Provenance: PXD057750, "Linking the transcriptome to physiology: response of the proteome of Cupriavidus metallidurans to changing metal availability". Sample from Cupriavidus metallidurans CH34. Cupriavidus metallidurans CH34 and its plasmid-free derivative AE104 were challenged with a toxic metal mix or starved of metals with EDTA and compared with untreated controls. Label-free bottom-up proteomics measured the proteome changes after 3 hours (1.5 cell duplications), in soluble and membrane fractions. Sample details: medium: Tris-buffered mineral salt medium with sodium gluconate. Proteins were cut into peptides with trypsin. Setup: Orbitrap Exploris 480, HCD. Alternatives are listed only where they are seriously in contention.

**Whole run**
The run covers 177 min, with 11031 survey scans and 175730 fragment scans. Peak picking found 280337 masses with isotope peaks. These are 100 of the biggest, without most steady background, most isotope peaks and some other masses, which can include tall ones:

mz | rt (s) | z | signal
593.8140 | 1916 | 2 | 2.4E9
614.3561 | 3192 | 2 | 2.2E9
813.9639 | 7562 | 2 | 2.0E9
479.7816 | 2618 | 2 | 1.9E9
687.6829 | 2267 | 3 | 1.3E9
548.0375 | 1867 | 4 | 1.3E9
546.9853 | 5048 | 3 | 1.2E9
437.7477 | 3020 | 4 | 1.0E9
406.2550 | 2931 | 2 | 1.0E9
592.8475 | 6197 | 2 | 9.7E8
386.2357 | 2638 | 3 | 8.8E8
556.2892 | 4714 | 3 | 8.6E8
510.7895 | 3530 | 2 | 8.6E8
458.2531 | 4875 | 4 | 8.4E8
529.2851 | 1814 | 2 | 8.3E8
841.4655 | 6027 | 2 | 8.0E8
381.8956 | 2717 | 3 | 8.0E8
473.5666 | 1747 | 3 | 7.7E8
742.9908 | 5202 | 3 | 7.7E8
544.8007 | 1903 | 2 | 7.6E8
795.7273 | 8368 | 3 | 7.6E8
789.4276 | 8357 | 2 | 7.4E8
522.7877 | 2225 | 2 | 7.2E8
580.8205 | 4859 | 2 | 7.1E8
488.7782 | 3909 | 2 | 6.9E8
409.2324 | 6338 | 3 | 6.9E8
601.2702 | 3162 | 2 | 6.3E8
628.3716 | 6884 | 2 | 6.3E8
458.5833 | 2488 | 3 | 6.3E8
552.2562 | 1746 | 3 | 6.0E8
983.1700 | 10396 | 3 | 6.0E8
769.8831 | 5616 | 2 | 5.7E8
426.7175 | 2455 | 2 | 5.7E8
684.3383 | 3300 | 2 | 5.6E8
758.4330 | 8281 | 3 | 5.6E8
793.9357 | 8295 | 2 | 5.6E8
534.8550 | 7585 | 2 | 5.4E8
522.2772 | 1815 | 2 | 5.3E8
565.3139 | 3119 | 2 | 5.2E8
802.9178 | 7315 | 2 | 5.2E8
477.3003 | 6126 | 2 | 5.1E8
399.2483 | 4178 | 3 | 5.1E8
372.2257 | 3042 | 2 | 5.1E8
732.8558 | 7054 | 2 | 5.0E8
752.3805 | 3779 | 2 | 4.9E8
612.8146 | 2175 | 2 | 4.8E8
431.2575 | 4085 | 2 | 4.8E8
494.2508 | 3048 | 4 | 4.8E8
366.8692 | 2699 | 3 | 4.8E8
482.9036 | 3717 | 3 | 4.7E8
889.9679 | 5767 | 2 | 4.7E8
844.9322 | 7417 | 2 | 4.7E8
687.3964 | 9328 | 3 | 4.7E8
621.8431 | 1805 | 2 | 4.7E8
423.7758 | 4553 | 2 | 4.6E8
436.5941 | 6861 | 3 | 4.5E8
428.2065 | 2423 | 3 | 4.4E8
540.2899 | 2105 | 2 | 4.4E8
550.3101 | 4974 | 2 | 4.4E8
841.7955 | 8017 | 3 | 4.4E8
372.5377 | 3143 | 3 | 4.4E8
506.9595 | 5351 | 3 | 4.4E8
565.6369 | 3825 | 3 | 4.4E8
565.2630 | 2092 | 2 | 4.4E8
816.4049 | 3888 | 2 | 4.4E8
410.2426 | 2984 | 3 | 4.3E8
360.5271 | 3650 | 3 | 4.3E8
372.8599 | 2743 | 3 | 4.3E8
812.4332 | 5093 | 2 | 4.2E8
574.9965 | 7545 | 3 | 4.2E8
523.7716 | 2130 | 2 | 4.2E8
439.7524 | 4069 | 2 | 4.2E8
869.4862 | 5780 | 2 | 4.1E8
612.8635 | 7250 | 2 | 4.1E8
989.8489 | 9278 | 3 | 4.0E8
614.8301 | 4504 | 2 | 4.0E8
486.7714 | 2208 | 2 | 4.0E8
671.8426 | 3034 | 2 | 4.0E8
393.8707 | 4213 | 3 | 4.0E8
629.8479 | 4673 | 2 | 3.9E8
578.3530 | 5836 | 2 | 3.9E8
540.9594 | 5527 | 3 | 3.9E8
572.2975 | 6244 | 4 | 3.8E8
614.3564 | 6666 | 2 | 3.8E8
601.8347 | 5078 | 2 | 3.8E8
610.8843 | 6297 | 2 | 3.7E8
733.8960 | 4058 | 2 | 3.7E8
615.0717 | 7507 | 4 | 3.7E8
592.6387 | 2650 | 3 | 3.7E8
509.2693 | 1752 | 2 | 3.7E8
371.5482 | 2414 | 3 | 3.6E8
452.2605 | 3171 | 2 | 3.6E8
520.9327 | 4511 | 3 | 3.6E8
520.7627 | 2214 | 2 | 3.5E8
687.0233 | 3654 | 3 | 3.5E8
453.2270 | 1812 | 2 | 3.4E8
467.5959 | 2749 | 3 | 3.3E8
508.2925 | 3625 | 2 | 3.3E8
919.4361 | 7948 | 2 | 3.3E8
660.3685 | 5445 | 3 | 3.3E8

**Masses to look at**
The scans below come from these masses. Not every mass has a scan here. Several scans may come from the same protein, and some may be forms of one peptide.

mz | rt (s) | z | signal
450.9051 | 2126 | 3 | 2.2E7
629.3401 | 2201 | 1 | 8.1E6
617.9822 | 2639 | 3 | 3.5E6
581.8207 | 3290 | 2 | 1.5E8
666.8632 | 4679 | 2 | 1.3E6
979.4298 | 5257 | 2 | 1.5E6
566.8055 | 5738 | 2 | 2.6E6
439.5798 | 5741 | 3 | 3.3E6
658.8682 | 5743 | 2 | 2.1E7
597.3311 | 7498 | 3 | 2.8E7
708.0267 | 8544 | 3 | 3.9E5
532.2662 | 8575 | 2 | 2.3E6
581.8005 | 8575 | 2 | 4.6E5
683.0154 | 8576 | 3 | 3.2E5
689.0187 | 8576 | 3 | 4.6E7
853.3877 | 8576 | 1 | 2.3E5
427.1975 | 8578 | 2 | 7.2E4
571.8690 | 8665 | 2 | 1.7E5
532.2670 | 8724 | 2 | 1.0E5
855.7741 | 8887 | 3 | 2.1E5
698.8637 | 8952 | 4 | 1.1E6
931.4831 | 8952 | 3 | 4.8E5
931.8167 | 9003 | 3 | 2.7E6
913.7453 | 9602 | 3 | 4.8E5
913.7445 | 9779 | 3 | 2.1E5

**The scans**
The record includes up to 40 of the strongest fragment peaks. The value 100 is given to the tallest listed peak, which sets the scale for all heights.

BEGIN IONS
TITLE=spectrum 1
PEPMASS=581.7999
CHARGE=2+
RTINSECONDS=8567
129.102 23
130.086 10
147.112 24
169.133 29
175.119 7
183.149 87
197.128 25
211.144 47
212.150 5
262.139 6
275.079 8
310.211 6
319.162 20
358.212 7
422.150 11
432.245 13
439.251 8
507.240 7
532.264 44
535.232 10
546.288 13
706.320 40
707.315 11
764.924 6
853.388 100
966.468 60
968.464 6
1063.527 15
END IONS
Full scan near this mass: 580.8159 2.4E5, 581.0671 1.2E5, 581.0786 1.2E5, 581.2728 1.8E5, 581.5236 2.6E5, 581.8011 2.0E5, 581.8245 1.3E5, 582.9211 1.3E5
Peak assignments:
147.112 → y1 +K
262.139 → y2 +D
319.162 → y3 +G
432.245 → y4 +I
546.288 → y5 +N
706.320 → y6 +C(cam)
853.388 → y7 +F
966.468 → y8 +L
1063.527 → y9 +P
532.264 → y9++
197.128 → b2 +VP
310.211 → b3 +L
129.102 → y1-H2O
130.086 → y1-NH3
169.133 → a2
183.149 → PL-CO internal
211.144 → PL internal
275.079 → C(cam)N internal
358.212 → PLF internal
422.150 → FC(cam)N internal
535.232 → LFC(cam)N internal
Hits:
1. VPLFC(cam)NIGDK (prob. 0.99)
From: Elongation factor P (efp, Q1LKN7)

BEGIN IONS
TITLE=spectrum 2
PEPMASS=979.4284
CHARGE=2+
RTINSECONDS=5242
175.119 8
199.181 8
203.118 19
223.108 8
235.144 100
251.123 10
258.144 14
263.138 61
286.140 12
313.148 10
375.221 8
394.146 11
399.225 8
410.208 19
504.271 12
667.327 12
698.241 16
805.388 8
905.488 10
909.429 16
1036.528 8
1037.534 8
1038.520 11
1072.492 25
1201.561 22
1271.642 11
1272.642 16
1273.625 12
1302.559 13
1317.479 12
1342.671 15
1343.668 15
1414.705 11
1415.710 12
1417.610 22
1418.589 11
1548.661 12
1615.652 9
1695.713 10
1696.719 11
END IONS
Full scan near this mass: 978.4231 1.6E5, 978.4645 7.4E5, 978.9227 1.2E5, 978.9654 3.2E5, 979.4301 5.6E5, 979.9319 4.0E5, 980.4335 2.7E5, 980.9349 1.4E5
Peak assignments:
375.221 → y3 +VEK
504.271 → y4 +E
667.327 → y5 +Y
909.429 → y7 +NQ
1072.492 → y8 +Y
1417.610 → y11 +DTE
1548.661 → y12 +M
1695.713 → y13 +F
263.138 → b2 +YV
410.208 → b3 +F
258.144 → y2-H2O
235.144 → a2
394.146 → FMD internal
1696.719 → y13 M+1
Hits:
1. YVFMDTEYNQYEVEK (prob. 0.99)
From: Elongation factor P (efp, Q1LKN7)

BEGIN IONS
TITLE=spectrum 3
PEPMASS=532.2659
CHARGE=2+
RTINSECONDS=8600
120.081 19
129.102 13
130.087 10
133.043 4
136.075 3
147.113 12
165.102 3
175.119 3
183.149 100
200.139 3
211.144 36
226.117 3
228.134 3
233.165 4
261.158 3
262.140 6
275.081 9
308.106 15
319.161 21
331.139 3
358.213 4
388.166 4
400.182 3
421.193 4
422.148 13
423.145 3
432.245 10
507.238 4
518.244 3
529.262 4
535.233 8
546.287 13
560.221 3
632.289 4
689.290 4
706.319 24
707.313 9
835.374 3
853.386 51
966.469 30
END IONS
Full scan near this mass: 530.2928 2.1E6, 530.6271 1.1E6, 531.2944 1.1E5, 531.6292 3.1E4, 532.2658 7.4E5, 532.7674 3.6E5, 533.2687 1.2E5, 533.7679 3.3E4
Compared with scan 1, this peptide measures about 99.07 Da lighter. The two peak together, so the shorter may have broken off the longer in the ion source. Recurring here: that scan's y1, y2, y3, y4, y5, y6, y7 and y8. Shifted by that mass: that scan's b3 to 211.144 (b2 here).
Peak assignments:
147.113 → y1 +K
262.140 → y2 +D
319.161 → y3 +G
432.245 → y4 +I
546.287 → y5 +N
706.319 → y6 +C(cam)
853.386 → y7 +F
966.469 → y8 +L
211.144 → b2 +PL
358.213 → b3 +F
518.244 → b4 +C(cam)
632.289 → b5 +N
129.102 → y1-H2O
130.087 → y1-NH3
529.262 → y5-NH3
689.290 → y6-NH3
835.374 → y7-H2O
183.149 → a2
200.139 → NI-CO internal
228.134 → NI internal
233.165 → LF-CO internal
261.158 → LF internal
275.081 → C(cam)N internal
308.106 → FC(cam) internal
388.166 → C(cam)NI internal
400.182 → NIGD internal
421.193 → LFC(cam) internal
422.148 → FC(cam)N internal
535.233 → LFC(cam)N internal
120.081 → imm(F)
133.043 → imm(C(cam))
Hits:
1. PLFC(cam)NIGDK (prob. 0.99)
From: Elongation factor P (efp, Q1LKN7)

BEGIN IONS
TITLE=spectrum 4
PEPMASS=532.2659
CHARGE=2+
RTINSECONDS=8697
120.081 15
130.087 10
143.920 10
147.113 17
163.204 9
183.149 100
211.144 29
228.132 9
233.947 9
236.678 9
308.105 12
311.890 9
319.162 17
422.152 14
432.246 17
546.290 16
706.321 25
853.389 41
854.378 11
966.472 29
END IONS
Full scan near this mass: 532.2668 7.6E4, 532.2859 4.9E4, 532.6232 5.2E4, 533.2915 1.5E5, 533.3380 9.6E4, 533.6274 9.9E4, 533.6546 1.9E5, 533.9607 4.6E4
The same precursor as scan 3, but 2 min later. Shared peaks include that scan's b2, y1, y3, y4, y5, y6, y7 and y8.
Peak assignments:
147.113 → y1 +K
319.162 → y3 +GD
432.246 → y4 +I
546.290 → y5 +N
706.321 → y6 +C(cam)
853.389 → y7 +F
966.472 → y8 +L
211.144 → b2 +PL
130.087 → y1-NH3
183.149 → a2
308.105 → FC(cam) internal
422.152 → FC(cam)N internal
120.081 → imm(F)
Hits:
1. PLFC(cam)NIGDK (prob. 0.99)
From: Elongation factor P (efp, Q1LKN7)

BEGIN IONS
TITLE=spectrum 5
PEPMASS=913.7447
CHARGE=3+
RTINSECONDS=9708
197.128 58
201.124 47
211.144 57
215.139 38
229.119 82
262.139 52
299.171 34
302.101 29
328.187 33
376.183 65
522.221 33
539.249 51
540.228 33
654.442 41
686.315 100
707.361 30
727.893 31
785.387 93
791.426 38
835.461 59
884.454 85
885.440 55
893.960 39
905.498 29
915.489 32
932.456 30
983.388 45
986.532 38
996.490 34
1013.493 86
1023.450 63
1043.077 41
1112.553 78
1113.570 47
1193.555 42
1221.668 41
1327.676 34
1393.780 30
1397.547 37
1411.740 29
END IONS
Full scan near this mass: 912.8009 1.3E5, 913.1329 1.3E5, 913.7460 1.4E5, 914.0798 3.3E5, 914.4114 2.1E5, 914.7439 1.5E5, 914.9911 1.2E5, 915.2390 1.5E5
Peak assignments:
262.139 → y2 +DK
376.183 → y3 +N
539.249 → y4 +Y
686.315 → y5 +F
785.387 → y6 +V
884.454 → y7 +V
1013.493 → y8 +E
1112.553 → y9 +V
983.388 → b9
1397.547 → b13
522.221 → y4-NH3
302.101 → EDG internal
328.187 → VVE internal
Hits:
1. DSMGDSLNYLEDGMVVEVVFYNDK (prob. 0.90)
From: Elongation factor P (efp, Q1LKN7)

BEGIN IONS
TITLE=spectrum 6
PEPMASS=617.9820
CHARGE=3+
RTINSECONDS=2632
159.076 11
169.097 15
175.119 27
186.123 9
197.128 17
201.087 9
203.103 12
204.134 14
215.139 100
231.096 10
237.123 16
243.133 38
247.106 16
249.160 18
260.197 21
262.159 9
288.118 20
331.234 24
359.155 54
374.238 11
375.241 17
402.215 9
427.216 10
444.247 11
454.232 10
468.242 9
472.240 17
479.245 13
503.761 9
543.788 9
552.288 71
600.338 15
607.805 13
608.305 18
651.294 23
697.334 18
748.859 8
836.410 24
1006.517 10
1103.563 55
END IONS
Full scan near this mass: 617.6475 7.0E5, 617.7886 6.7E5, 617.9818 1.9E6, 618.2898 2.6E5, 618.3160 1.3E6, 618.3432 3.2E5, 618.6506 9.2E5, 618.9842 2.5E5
Peak assignments:
204.134 → y2 +GK
479.245 → y5 +TSS
651.294 → y7 +GD
836.410 → y8 +K(cam)
468.242 → y9++ +V
1006.517 → y10 +A
503.761 → y10++
1103.563 → y11 +P
552.288 → y11++
748.859 → y14++ +YTE
243.133 → b2 +EI
186.123 → y2-H2O
607.805 → y12-H2O++
215.139 → a2
169.097 → PA internal
203.103 → TE-CO internal
231.096 → TE internal
608.305 → y12-H2O++ M+1
Hits:
1. EIIYTEPAVK(cam)GDTSSGK (prob. 0.75)
2. none of these (prob. 0.25)
From: Elongation factor P (efp, Q1LKN7), if the peptide is right

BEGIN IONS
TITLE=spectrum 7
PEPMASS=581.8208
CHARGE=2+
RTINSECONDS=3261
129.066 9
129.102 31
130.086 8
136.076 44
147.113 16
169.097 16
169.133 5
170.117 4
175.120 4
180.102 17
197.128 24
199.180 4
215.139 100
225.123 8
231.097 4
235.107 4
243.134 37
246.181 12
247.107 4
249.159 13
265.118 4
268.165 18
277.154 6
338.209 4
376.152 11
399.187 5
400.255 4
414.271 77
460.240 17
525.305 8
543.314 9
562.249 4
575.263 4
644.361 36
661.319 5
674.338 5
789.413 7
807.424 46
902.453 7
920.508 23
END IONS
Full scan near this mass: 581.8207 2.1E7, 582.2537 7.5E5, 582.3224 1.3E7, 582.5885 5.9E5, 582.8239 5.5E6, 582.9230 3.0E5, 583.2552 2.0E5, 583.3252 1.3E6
Peak assignments:
147.113 → y1 +K
246.181 → y2 +V
414.271 → y4 +PA
543.314 → y5 +E
644.361 → y6 +T
807.424 → y7 +Y
920.508 → y8 +I
243.134 → b2 +EI
129.102 → y1-H2O
130.086 → y1-NH3
525.305 → y5-H2O
789.413 → y7-H2O
225.123 → b2-H2O
338.209 → b3-H2O
215.139 → a2
169.097 → PA internal
231.097 → TE internal
247.107 → YT-H2O internal
249.159 → IY-CO internal
265.118 → YT internal
268.165 → PAV internal
277.154 → IY internal
399.187 → TEPA internal
136.076 → imm(Y)
Hits:
1. EIIYTEPAVK (prob. 0.99)
From: Elongation factor P (efp, Q1LKN7)
Likely also present: LM(ox)DIVDPTDK (2+, m/z 581.79): b3 376.152, y4 460.240, y5 575.263, y6 674.338

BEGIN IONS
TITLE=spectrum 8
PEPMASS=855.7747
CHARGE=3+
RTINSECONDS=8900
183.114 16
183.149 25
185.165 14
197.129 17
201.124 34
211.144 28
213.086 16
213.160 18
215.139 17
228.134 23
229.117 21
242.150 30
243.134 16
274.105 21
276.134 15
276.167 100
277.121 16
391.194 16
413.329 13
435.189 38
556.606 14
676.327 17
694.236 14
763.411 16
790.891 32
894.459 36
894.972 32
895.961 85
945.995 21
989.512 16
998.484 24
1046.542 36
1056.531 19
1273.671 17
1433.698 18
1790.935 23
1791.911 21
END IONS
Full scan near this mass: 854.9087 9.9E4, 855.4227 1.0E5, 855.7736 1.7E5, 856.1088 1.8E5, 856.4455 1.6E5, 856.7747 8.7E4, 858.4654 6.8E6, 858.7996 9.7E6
Peak assignments:
276.167 → y2 +TR
391.194 → y3 +D
989.512 → y8
1046.542 → y9 +G
1273.671 → y11 +NI
1433.698 → y12 +C(cam)
790.891 → y13++ +F
1790.935 → y15 +PL
895.961 → y15++
435.189 → b4
676.327 → b6 +LQ
183.149 → PL-CO internal
197.129 → VP internal
201.124 → ID-CO internal
211.144 → PL internal
215.139 → EL-CO internal
228.134 → QV internal
229.117 → ID internal
242.150 → LQ internal
243.134 → EL internal
277.121 → FE internal
Hits:
1. TGFELQVPLFC(cam)NIGDKIEIDTR (prob. 0.90)
From: Elongation factor P (efp, Q1LKN7)

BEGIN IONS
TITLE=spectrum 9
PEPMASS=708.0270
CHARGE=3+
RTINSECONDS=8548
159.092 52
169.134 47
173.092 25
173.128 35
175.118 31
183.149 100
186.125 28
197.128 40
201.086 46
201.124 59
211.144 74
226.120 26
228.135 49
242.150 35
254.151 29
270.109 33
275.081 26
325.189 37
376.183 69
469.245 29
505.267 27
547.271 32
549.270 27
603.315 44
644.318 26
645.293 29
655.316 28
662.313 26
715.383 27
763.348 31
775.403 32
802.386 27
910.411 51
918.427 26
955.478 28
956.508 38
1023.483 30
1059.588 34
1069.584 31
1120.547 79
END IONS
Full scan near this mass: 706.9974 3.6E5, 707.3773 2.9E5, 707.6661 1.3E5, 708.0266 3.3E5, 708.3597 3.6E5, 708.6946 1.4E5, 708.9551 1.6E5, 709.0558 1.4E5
Peak assignments:
376.183 → y3 +GDK(cam)
603.315 → y5 +NI
763.348 → y6 +C(cam)
910.411 → y7 +F
1023.483 → y8 +L
1120.547 → y9 +P
228.135 → b2 +IN
662.313 → b6
775.403 → b7 +L
186.125 → y1-H2O
645.293 → b6-NH3
325.189 → QVP internal
Hits:
1. INTGFELQVPLFC(cam)NIGDK(cam) (prob. 0.60)
2. INTGFELQVPLFC(cam)NIGD(cam)K (prob. 0.10)
3. none of these (prob. 0.30)
Same sequence; the site is what is uncertain.
From: Elongation factor P (efp, Q1LKN7), if the peptide is right

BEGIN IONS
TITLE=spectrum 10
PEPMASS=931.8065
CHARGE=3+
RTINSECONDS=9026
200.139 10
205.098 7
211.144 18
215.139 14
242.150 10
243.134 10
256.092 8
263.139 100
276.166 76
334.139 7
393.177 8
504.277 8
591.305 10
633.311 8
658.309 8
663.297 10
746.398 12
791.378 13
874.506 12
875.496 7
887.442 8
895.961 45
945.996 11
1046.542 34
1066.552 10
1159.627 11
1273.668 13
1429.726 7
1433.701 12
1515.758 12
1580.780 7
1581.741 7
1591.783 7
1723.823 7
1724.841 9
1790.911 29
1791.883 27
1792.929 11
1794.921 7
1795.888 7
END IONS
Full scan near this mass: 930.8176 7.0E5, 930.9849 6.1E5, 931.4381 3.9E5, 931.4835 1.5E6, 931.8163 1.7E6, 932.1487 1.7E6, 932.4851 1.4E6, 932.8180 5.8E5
Compared with scan 8, this peptide measures about 228.10 Da heavier. Recurring here: scan 8's y2, y9, y11, y12, y15 and y15++. Shifted by that mass: that scan's b4 to 663.297 (b6 here).
Peak assignments:
276.166 → y2 +TR
504.277 → y4 +ID
633.311 → y5 +E
746.398 → y6 +I
874.506 → y7 +K
1046.542 → y9 +GD
1159.627 → y10 +I
1273.668 → y11 +N
1433.701 → y12 +C(cam)
1580.780 → y13 +F
1790.911 → y15 +PL
895.961 → y15++
663.297 → b6
887.442 → y15-NH3++
205.098 → GF internal
211.144 → PL internal
215.139 → EL-CO internal
242.150 → LQ internal
243.134 → EL internal
334.139 → GFE internal
Hits:
1. IN(deam)TGFELQVPLFC(cam)NIGDKIEIDTR (prob. 0.85)
2. INTGFELQ(deam)VPLFC(cam)NIGDKIEIDTR (prob. 0.10)
Same sequence; the site is what is uncertain.
From: Elongation factor P (efp, Q1LKN7)

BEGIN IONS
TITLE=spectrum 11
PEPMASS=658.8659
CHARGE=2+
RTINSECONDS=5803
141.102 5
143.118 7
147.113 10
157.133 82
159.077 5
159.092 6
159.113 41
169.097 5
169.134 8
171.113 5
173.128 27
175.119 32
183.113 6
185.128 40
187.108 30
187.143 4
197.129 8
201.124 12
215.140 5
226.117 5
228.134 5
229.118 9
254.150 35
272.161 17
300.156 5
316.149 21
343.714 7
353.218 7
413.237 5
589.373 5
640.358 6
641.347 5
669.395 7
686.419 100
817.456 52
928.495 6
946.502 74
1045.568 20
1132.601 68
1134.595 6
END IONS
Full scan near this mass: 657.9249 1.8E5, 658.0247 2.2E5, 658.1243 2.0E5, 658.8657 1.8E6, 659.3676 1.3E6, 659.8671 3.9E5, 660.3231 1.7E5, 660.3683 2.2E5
Peak assignments:
175.119 → y1 +R
686.419 → y6
343.714 → y6++
817.456 → y7 +M
946.502 → y8 +E
1045.568 → y9 +V
1132.601 → y10 +S
185.128 → b2 +AI
272.161 → b3 +S
669.395 → y6-NH3
928.495 → y8-H2O
254.150 → b3-H2O
353.218 → b4-H2O
157.133 → a2
159.113 → SV-CO internal
169.097 → SV-H2O internal
173.128 → IS-CO internal
183.113 → IS-H2O internal
187.108 → SV internal
187.143 → TL-CO internal
197.129 → TL-H2O internal
201.124 → IS internal
215.140 → TL internal
229.118 → VE internal
300.156 → PTT internal
316.149 → SVE internal
413.237 → PTTL internal
Hits:
1. AISVEMPTTLVR (prob. 0.99)
From: Elongation factor P (efp, Q1LKN7)

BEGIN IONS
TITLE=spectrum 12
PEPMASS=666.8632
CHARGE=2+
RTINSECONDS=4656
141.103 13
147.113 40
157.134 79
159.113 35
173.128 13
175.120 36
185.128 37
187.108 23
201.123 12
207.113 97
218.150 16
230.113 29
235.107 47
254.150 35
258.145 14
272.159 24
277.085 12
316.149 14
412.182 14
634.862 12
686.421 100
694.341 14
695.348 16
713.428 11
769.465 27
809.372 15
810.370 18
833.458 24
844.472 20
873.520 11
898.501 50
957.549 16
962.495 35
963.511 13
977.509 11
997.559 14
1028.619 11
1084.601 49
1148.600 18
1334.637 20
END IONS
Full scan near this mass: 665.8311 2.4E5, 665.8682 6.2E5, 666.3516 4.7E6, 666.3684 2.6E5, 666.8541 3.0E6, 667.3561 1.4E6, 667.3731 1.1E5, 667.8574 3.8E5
Relative to scan 11, this peptide measures about 15.99 Da heavier. The peaks in common include scan 11's b2, b3, y1 and y6. Moved by the same mass: scan 11's y7 to 833.458, y8 to 962.495, y10 to 1148.600.
Peak assignments:
175.120 → y1 +R
686.421 → y6
833.458 → y7 +M(ox)
962.495 → y8 +E
1148.600 → y10 +SV
185.128 → b2 +AI
272.159 → b3 +S
898.501 → y8-CH4SO
1084.601 → y10-CH4SO
254.150 → b3-H2O
157.134 → a2
634.862 → precursor-CH4SO++
316.149 → SVE internal
Hits:
1. AISVEM(ox)PTTLVR (prob. 0.99)
From: Elongation factor P (efp, Q1LKN7)

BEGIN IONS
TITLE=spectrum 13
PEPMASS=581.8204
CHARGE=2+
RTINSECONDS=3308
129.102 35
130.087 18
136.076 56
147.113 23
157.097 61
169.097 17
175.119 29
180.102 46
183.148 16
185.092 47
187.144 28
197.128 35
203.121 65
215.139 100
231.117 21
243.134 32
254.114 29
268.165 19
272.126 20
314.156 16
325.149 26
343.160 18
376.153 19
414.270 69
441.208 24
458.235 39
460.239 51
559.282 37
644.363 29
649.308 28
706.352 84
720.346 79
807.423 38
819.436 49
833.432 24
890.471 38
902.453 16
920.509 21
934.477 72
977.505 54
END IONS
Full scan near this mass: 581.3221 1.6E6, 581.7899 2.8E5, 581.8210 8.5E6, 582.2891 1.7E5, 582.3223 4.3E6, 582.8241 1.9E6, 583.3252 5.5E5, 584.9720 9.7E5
The same precursor as scan 7. Recurring here: that scan's b2, y1, y4, y6, y7 and y8.
Peak assignments:
147.113 → y1 +K
414.270 → y4 +PAV
644.363 → y6 +TE
807.423 → y7 +Y
920.509 → y8 +I
243.134 → b2 +EI
129.102 → y1-H2O
130.087 → y1-NH3
215.139 → a2
268.165 → PAV internal
136.076 → imm(Y)
Hits:
1. EIIYTEPAVK (prob. 0.99)
From: Elongation factor P (efp, Q1LKN7)
Likely also present: MVTIATNMAGR (2+, m/z 582.80): y1 175.119, b2 231.117, y6 649.308, y7 720.346, y8 833.432, y9 934.477

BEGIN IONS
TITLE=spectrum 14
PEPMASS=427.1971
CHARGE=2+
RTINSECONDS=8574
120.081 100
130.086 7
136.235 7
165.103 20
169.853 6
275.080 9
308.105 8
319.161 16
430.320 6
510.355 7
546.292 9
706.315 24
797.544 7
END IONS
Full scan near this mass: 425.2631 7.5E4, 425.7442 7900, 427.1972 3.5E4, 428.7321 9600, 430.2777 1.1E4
Relative to scan 3, the neutral mass is about 210.14 Da lighter. The peaks in common include that scan's y3, y5 and y6. Moved by the same mass: that scan's b4 to 308.105 (b2 here).
Peak assignments:
319.161 → y3 +GDK
546.292 → y5 +NI
706.315 → y6 +C(cam)
308.105 → b2 +FC(cam)
130.086 → y1-NH3
275.080 → C(cam)N internal
120.081 → imm(F)
Hits:
1. FC(cam)NIGDK (prob. 0.95)
From: Elongation factor P (efp, Q1LKN7)

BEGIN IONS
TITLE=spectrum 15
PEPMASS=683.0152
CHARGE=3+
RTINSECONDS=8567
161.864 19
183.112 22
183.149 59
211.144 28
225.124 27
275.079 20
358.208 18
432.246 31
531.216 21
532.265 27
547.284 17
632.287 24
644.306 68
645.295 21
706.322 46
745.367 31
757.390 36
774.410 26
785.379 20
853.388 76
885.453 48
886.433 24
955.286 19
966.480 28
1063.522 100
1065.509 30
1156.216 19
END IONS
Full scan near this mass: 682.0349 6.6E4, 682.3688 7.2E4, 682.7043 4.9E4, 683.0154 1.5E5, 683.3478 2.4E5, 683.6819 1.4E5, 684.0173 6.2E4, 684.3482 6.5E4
Peak assignments:
432.246 → y4
706.322 → y6 +C(cam)N
853.388 → y7 +F
966.480 → y8 +L
1063.522 → y9 +P
532.265 → y9++
644.306 → b6
757.390 → b7 +L
885.453 → b8 +Q
183.149 → PL-CO internal
211.144 → PL internal
632.287 → PLFC(cam)N internal
745.367 → PLFC(cam)NI internal
Hits:
1. INT(-h2o)GFELQVPLFC(cam)NIGDK (prob. 0.25)
2. INTGFE(-h2o)LQVPLFC(cam)NIGDK (prob. 0.10)
3. none of these (prob. 0.65)
Same sequence; the site is what is uncertain.
From: Elongation factor P (efp, Q1LKN7), if the peptide is right

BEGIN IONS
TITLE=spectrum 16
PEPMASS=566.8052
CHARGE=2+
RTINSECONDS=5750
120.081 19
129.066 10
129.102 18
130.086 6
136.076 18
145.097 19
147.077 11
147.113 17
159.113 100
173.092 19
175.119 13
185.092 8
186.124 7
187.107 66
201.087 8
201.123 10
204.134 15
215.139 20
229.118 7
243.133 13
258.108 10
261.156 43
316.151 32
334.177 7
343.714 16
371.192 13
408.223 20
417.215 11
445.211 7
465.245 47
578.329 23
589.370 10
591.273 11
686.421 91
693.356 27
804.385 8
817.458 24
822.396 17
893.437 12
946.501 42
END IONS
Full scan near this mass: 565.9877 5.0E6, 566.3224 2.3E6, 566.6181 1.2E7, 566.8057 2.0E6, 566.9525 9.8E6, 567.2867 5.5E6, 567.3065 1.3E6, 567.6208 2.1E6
Relative to scan 11, this peptide measures about 184.12 Da lighter. Recurring here: scan 11's y1, y6, y6++, y7 and y8.
Peak assignments:
175.119 → y1 +R
589.370 → y5
686.421 → y6 +P
343.714 → y6++
817.458 → y7 +M
946.501 → y8 +E
187.107 → b2 +SV
316.151 → b3 +E
465.245 → y8-NH3++
159.113 → a2
201.123 → VE-CO internal
215.139 → TL internal
229.118 → VE internal
Hits:
1. SVEMPTTLVR (prob. 0.99)
From: Elongation factor P (efp, Q1LKN7)

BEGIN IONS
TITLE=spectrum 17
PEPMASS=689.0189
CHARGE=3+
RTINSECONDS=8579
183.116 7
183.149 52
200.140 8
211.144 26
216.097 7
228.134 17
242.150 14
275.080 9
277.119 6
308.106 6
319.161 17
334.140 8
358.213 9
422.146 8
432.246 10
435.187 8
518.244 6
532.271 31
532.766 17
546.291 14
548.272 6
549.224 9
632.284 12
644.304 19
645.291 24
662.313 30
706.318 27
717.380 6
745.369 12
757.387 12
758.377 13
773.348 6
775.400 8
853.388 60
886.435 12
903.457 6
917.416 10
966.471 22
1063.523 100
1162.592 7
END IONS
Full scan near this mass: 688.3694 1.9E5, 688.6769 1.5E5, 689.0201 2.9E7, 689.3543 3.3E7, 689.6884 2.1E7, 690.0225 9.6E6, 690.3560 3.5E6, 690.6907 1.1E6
Relative to scan 1, the neutral mass is about 902.45 Da heavier. The two peak together, so the shorter may have broken off the longer in the ion source. Recurring here: scan 1's y3, y4, y5, y6, y7, y8, y9 and y9++.
Peak assignments:
319.161 → y3 +GDK
432.246 → y4 +I
546.291 → y5 +N
706.318 → y6 +C(cam)
853.388 → y7 +F
966.471 → y8 +L
1063.523 → y9 +P
532.271 → y9++
1162.592 → y10 +V
228.134 → b2 +IN
662.313 → b6
775.400 → b7 +L
903.457 → b8 +Q
644.304 → b6-H2O
645.291 → b6-NH3
757.387 → b7-H2O
758.377 → b7-NH3
886.435 → b8-NH3
200.140 → a2
183.149 → PL-CO internal
211.144 → PL internal
216.097 → NT internal
242.150 → LQ internal
275.080 → C(cam)N internal
277.119 → FE internal
308.106 → FC(cam) internal
334.140 → GFE internal
358.213 → PLF internal
422.146 → FC(cam)N internal
435.187 → TGFE internal
518.244 → PLFC(cam) internal
632.284 → PLFC(cam)N internal
745.369 → PLFC(cam)NI internal
Hits:
1. INTGFELQVPLFC(cam)NIGDK (prob. 0.99)
From: Elongation factor P (efp, Q1LKN7)

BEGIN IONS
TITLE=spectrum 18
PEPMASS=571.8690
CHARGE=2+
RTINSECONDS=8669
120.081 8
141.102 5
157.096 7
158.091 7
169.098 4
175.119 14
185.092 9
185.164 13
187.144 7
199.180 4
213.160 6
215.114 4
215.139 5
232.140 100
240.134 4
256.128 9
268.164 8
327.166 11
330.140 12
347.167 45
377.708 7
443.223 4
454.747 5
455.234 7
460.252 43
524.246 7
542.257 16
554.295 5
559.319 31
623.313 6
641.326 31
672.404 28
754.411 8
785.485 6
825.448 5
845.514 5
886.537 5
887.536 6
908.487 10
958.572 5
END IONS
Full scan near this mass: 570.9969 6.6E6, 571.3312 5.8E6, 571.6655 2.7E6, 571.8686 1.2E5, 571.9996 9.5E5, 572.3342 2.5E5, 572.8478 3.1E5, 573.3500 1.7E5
Peak assignments:
175.119 → y1 +R
158.091 → y1-NH3
120.081 → imm(F)
Hits:
1. LFLLLPLGTR (prob. 0.40)
2. none of these (prob. 0.60)
From: UDP-2,3-diacylglucosamine hydrolase (lpxH, Q1LPF9), if the peptide is right

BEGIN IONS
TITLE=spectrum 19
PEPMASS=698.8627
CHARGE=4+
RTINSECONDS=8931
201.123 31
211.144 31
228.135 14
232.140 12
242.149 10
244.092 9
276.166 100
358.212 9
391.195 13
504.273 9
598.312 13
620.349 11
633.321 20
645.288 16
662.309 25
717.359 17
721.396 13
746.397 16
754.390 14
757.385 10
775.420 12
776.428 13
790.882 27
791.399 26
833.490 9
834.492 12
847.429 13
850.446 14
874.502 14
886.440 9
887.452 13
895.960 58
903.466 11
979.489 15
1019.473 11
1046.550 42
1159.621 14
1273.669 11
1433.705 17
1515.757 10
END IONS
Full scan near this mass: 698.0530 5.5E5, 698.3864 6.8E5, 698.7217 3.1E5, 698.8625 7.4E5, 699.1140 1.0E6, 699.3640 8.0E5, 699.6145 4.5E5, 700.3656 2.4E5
Against scan 10, this peptide measures about 0.98 Da lighter. The peaks in common include that scan's y5, y6, y7, y9, y10, y11, y12 and y15++. Moved by the same mass: scan 10's b6 to 662.309.
Peak assignments:
276.166 → y2 +TR
391.195 → y3 +D
504.273 → y4 +I
633.321 → y5 +E
746.397 → y6 +I
874.502 → y7 +K
1046.550 → y9 +GD
1159.621 → y10 +I
1273.669 → y11 +N
1433.705 → y12 +C(cam)
717.359 → y12++
790.882 → y13++ +F
847.429 → y14++ +L
895.960 → y15++ +P
228.135 → b2 +IN
662.309 → b6
903.466 → b8 +LQ
887.452 → y15-NH3++
645.288 → b6-NH3
757.385 → b7-H2O
886.440 → b8-NH3
211.144 → PL internal
242.149 → LQ internal
358.212 → PLF internal
Hits:
1. INTGFELQVPLFC(cam)NIGDKIEIDTR (prob. 0.99)
From: Elongation factor P (efp, Q1LKN7)
Likely also present: NESDQVMEALEETFQIGR (3+, m/z 699.33): y2 232.140, b2 244.092, y5 620.349, y6 721.396, y7 850.446, y8 979.489

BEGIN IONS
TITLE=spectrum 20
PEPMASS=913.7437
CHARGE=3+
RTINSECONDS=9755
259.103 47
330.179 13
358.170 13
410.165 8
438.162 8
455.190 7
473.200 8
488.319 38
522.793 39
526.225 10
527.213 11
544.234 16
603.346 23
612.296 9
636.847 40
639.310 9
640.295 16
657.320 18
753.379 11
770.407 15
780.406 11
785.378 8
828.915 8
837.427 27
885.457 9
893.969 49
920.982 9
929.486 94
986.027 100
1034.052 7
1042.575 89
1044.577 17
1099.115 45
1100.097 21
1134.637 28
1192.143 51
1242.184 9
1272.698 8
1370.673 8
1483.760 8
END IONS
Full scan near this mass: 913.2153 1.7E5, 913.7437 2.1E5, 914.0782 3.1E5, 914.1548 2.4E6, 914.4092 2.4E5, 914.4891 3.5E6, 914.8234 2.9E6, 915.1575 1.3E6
Peak assignments:
785.378 → y6
358.170 → y3-H2O
Hits:
1. DSMGDSLNYLEDGMVVEVVFYNDK (prob. 0.60)
2. none of these (prob. 0.40)
From: Elongation factor P (efp, Q1LKN7), if the peptide is right
Likely also present: SGNVDALLLALNTADLDAVRDDLLSR (3+, m/z 914.16): b3 259.103, b5 473.200, y4 488.319, b6 544.234, y5 603.346, b7 657.320, b8 770.407, y9 1044.577, y11 1272.698

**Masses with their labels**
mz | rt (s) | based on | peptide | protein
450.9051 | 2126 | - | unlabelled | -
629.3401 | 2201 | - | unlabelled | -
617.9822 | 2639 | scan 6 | EIIYTEPAVK(cam)GDTSSGK (uncertain) | efp, if the peptide is right
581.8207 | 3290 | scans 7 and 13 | EIIYTEPAVK | efp
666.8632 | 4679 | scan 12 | AISVEM(ox)PTTLVR | efp
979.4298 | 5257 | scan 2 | YVFMDTEYNQYEVEK | efp
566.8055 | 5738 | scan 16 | SVEMPTTLVR | efp
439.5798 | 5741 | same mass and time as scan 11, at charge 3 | AISVEMPTTLVR | efp
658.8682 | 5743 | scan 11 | AISVEMPTTLVR | efp
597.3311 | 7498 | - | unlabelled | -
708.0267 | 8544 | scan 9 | INTGFELQVPLFC(cam)NIGDK(cam) (uncertain) | efp, if the peptide is right
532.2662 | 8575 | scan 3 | PLFC(cam)NIGDK | efp
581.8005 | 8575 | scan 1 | VPLFC(cam)NIGDK | efp
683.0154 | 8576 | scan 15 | INT(-h2o)GFELQVPLFC(cam)NIGDK (only a guess) | efp, if the peptide is right
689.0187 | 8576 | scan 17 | INTGFELQVPLFC(cam)NIGDK | efp
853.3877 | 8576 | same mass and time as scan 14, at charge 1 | FC(cam)NIGDK | efp
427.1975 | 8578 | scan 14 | FC(cam)NIGDK | efp
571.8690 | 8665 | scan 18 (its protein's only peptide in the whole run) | LFLLLPLGTR (only a guess) | lpxH, if the peptide is right (rests on one peptide)
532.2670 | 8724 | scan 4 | PLFC(cam)NIGDK | efp
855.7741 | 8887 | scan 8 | TGFELQVPLFC(cam)NIGDKIEIDTR | efp
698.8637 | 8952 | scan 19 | INTGFELQVPLFC(cam)NIGDKIEIDTR | efp
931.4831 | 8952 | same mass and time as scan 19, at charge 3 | INTGFELQVPLFC(cam)NIGDKIEIDTR | efp
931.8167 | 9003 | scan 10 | IN(deam)TGFELQVPLFC(cam)NIGDKIEIDTR (site uncertain) | efp
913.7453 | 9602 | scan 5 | DSMGDSLNYLEDGMVVEVVFYNDK | efp
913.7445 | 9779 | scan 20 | DSMGDSLNYLEDGMVVEVVFYNDK (uncertain) | efp, if the peptide is right

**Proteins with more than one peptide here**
- Scans 1, 2, 3, 4, 5, 7, 8, 10, 11, 12, 13, 14, 16, 17 and 19: 11 peptides of Elongation factor P (efp, Q1LKN7). These scans cover residues 80-140 and 154-177 of its 186 residues. Scans 6, 9, 15 and 20 may belong here too.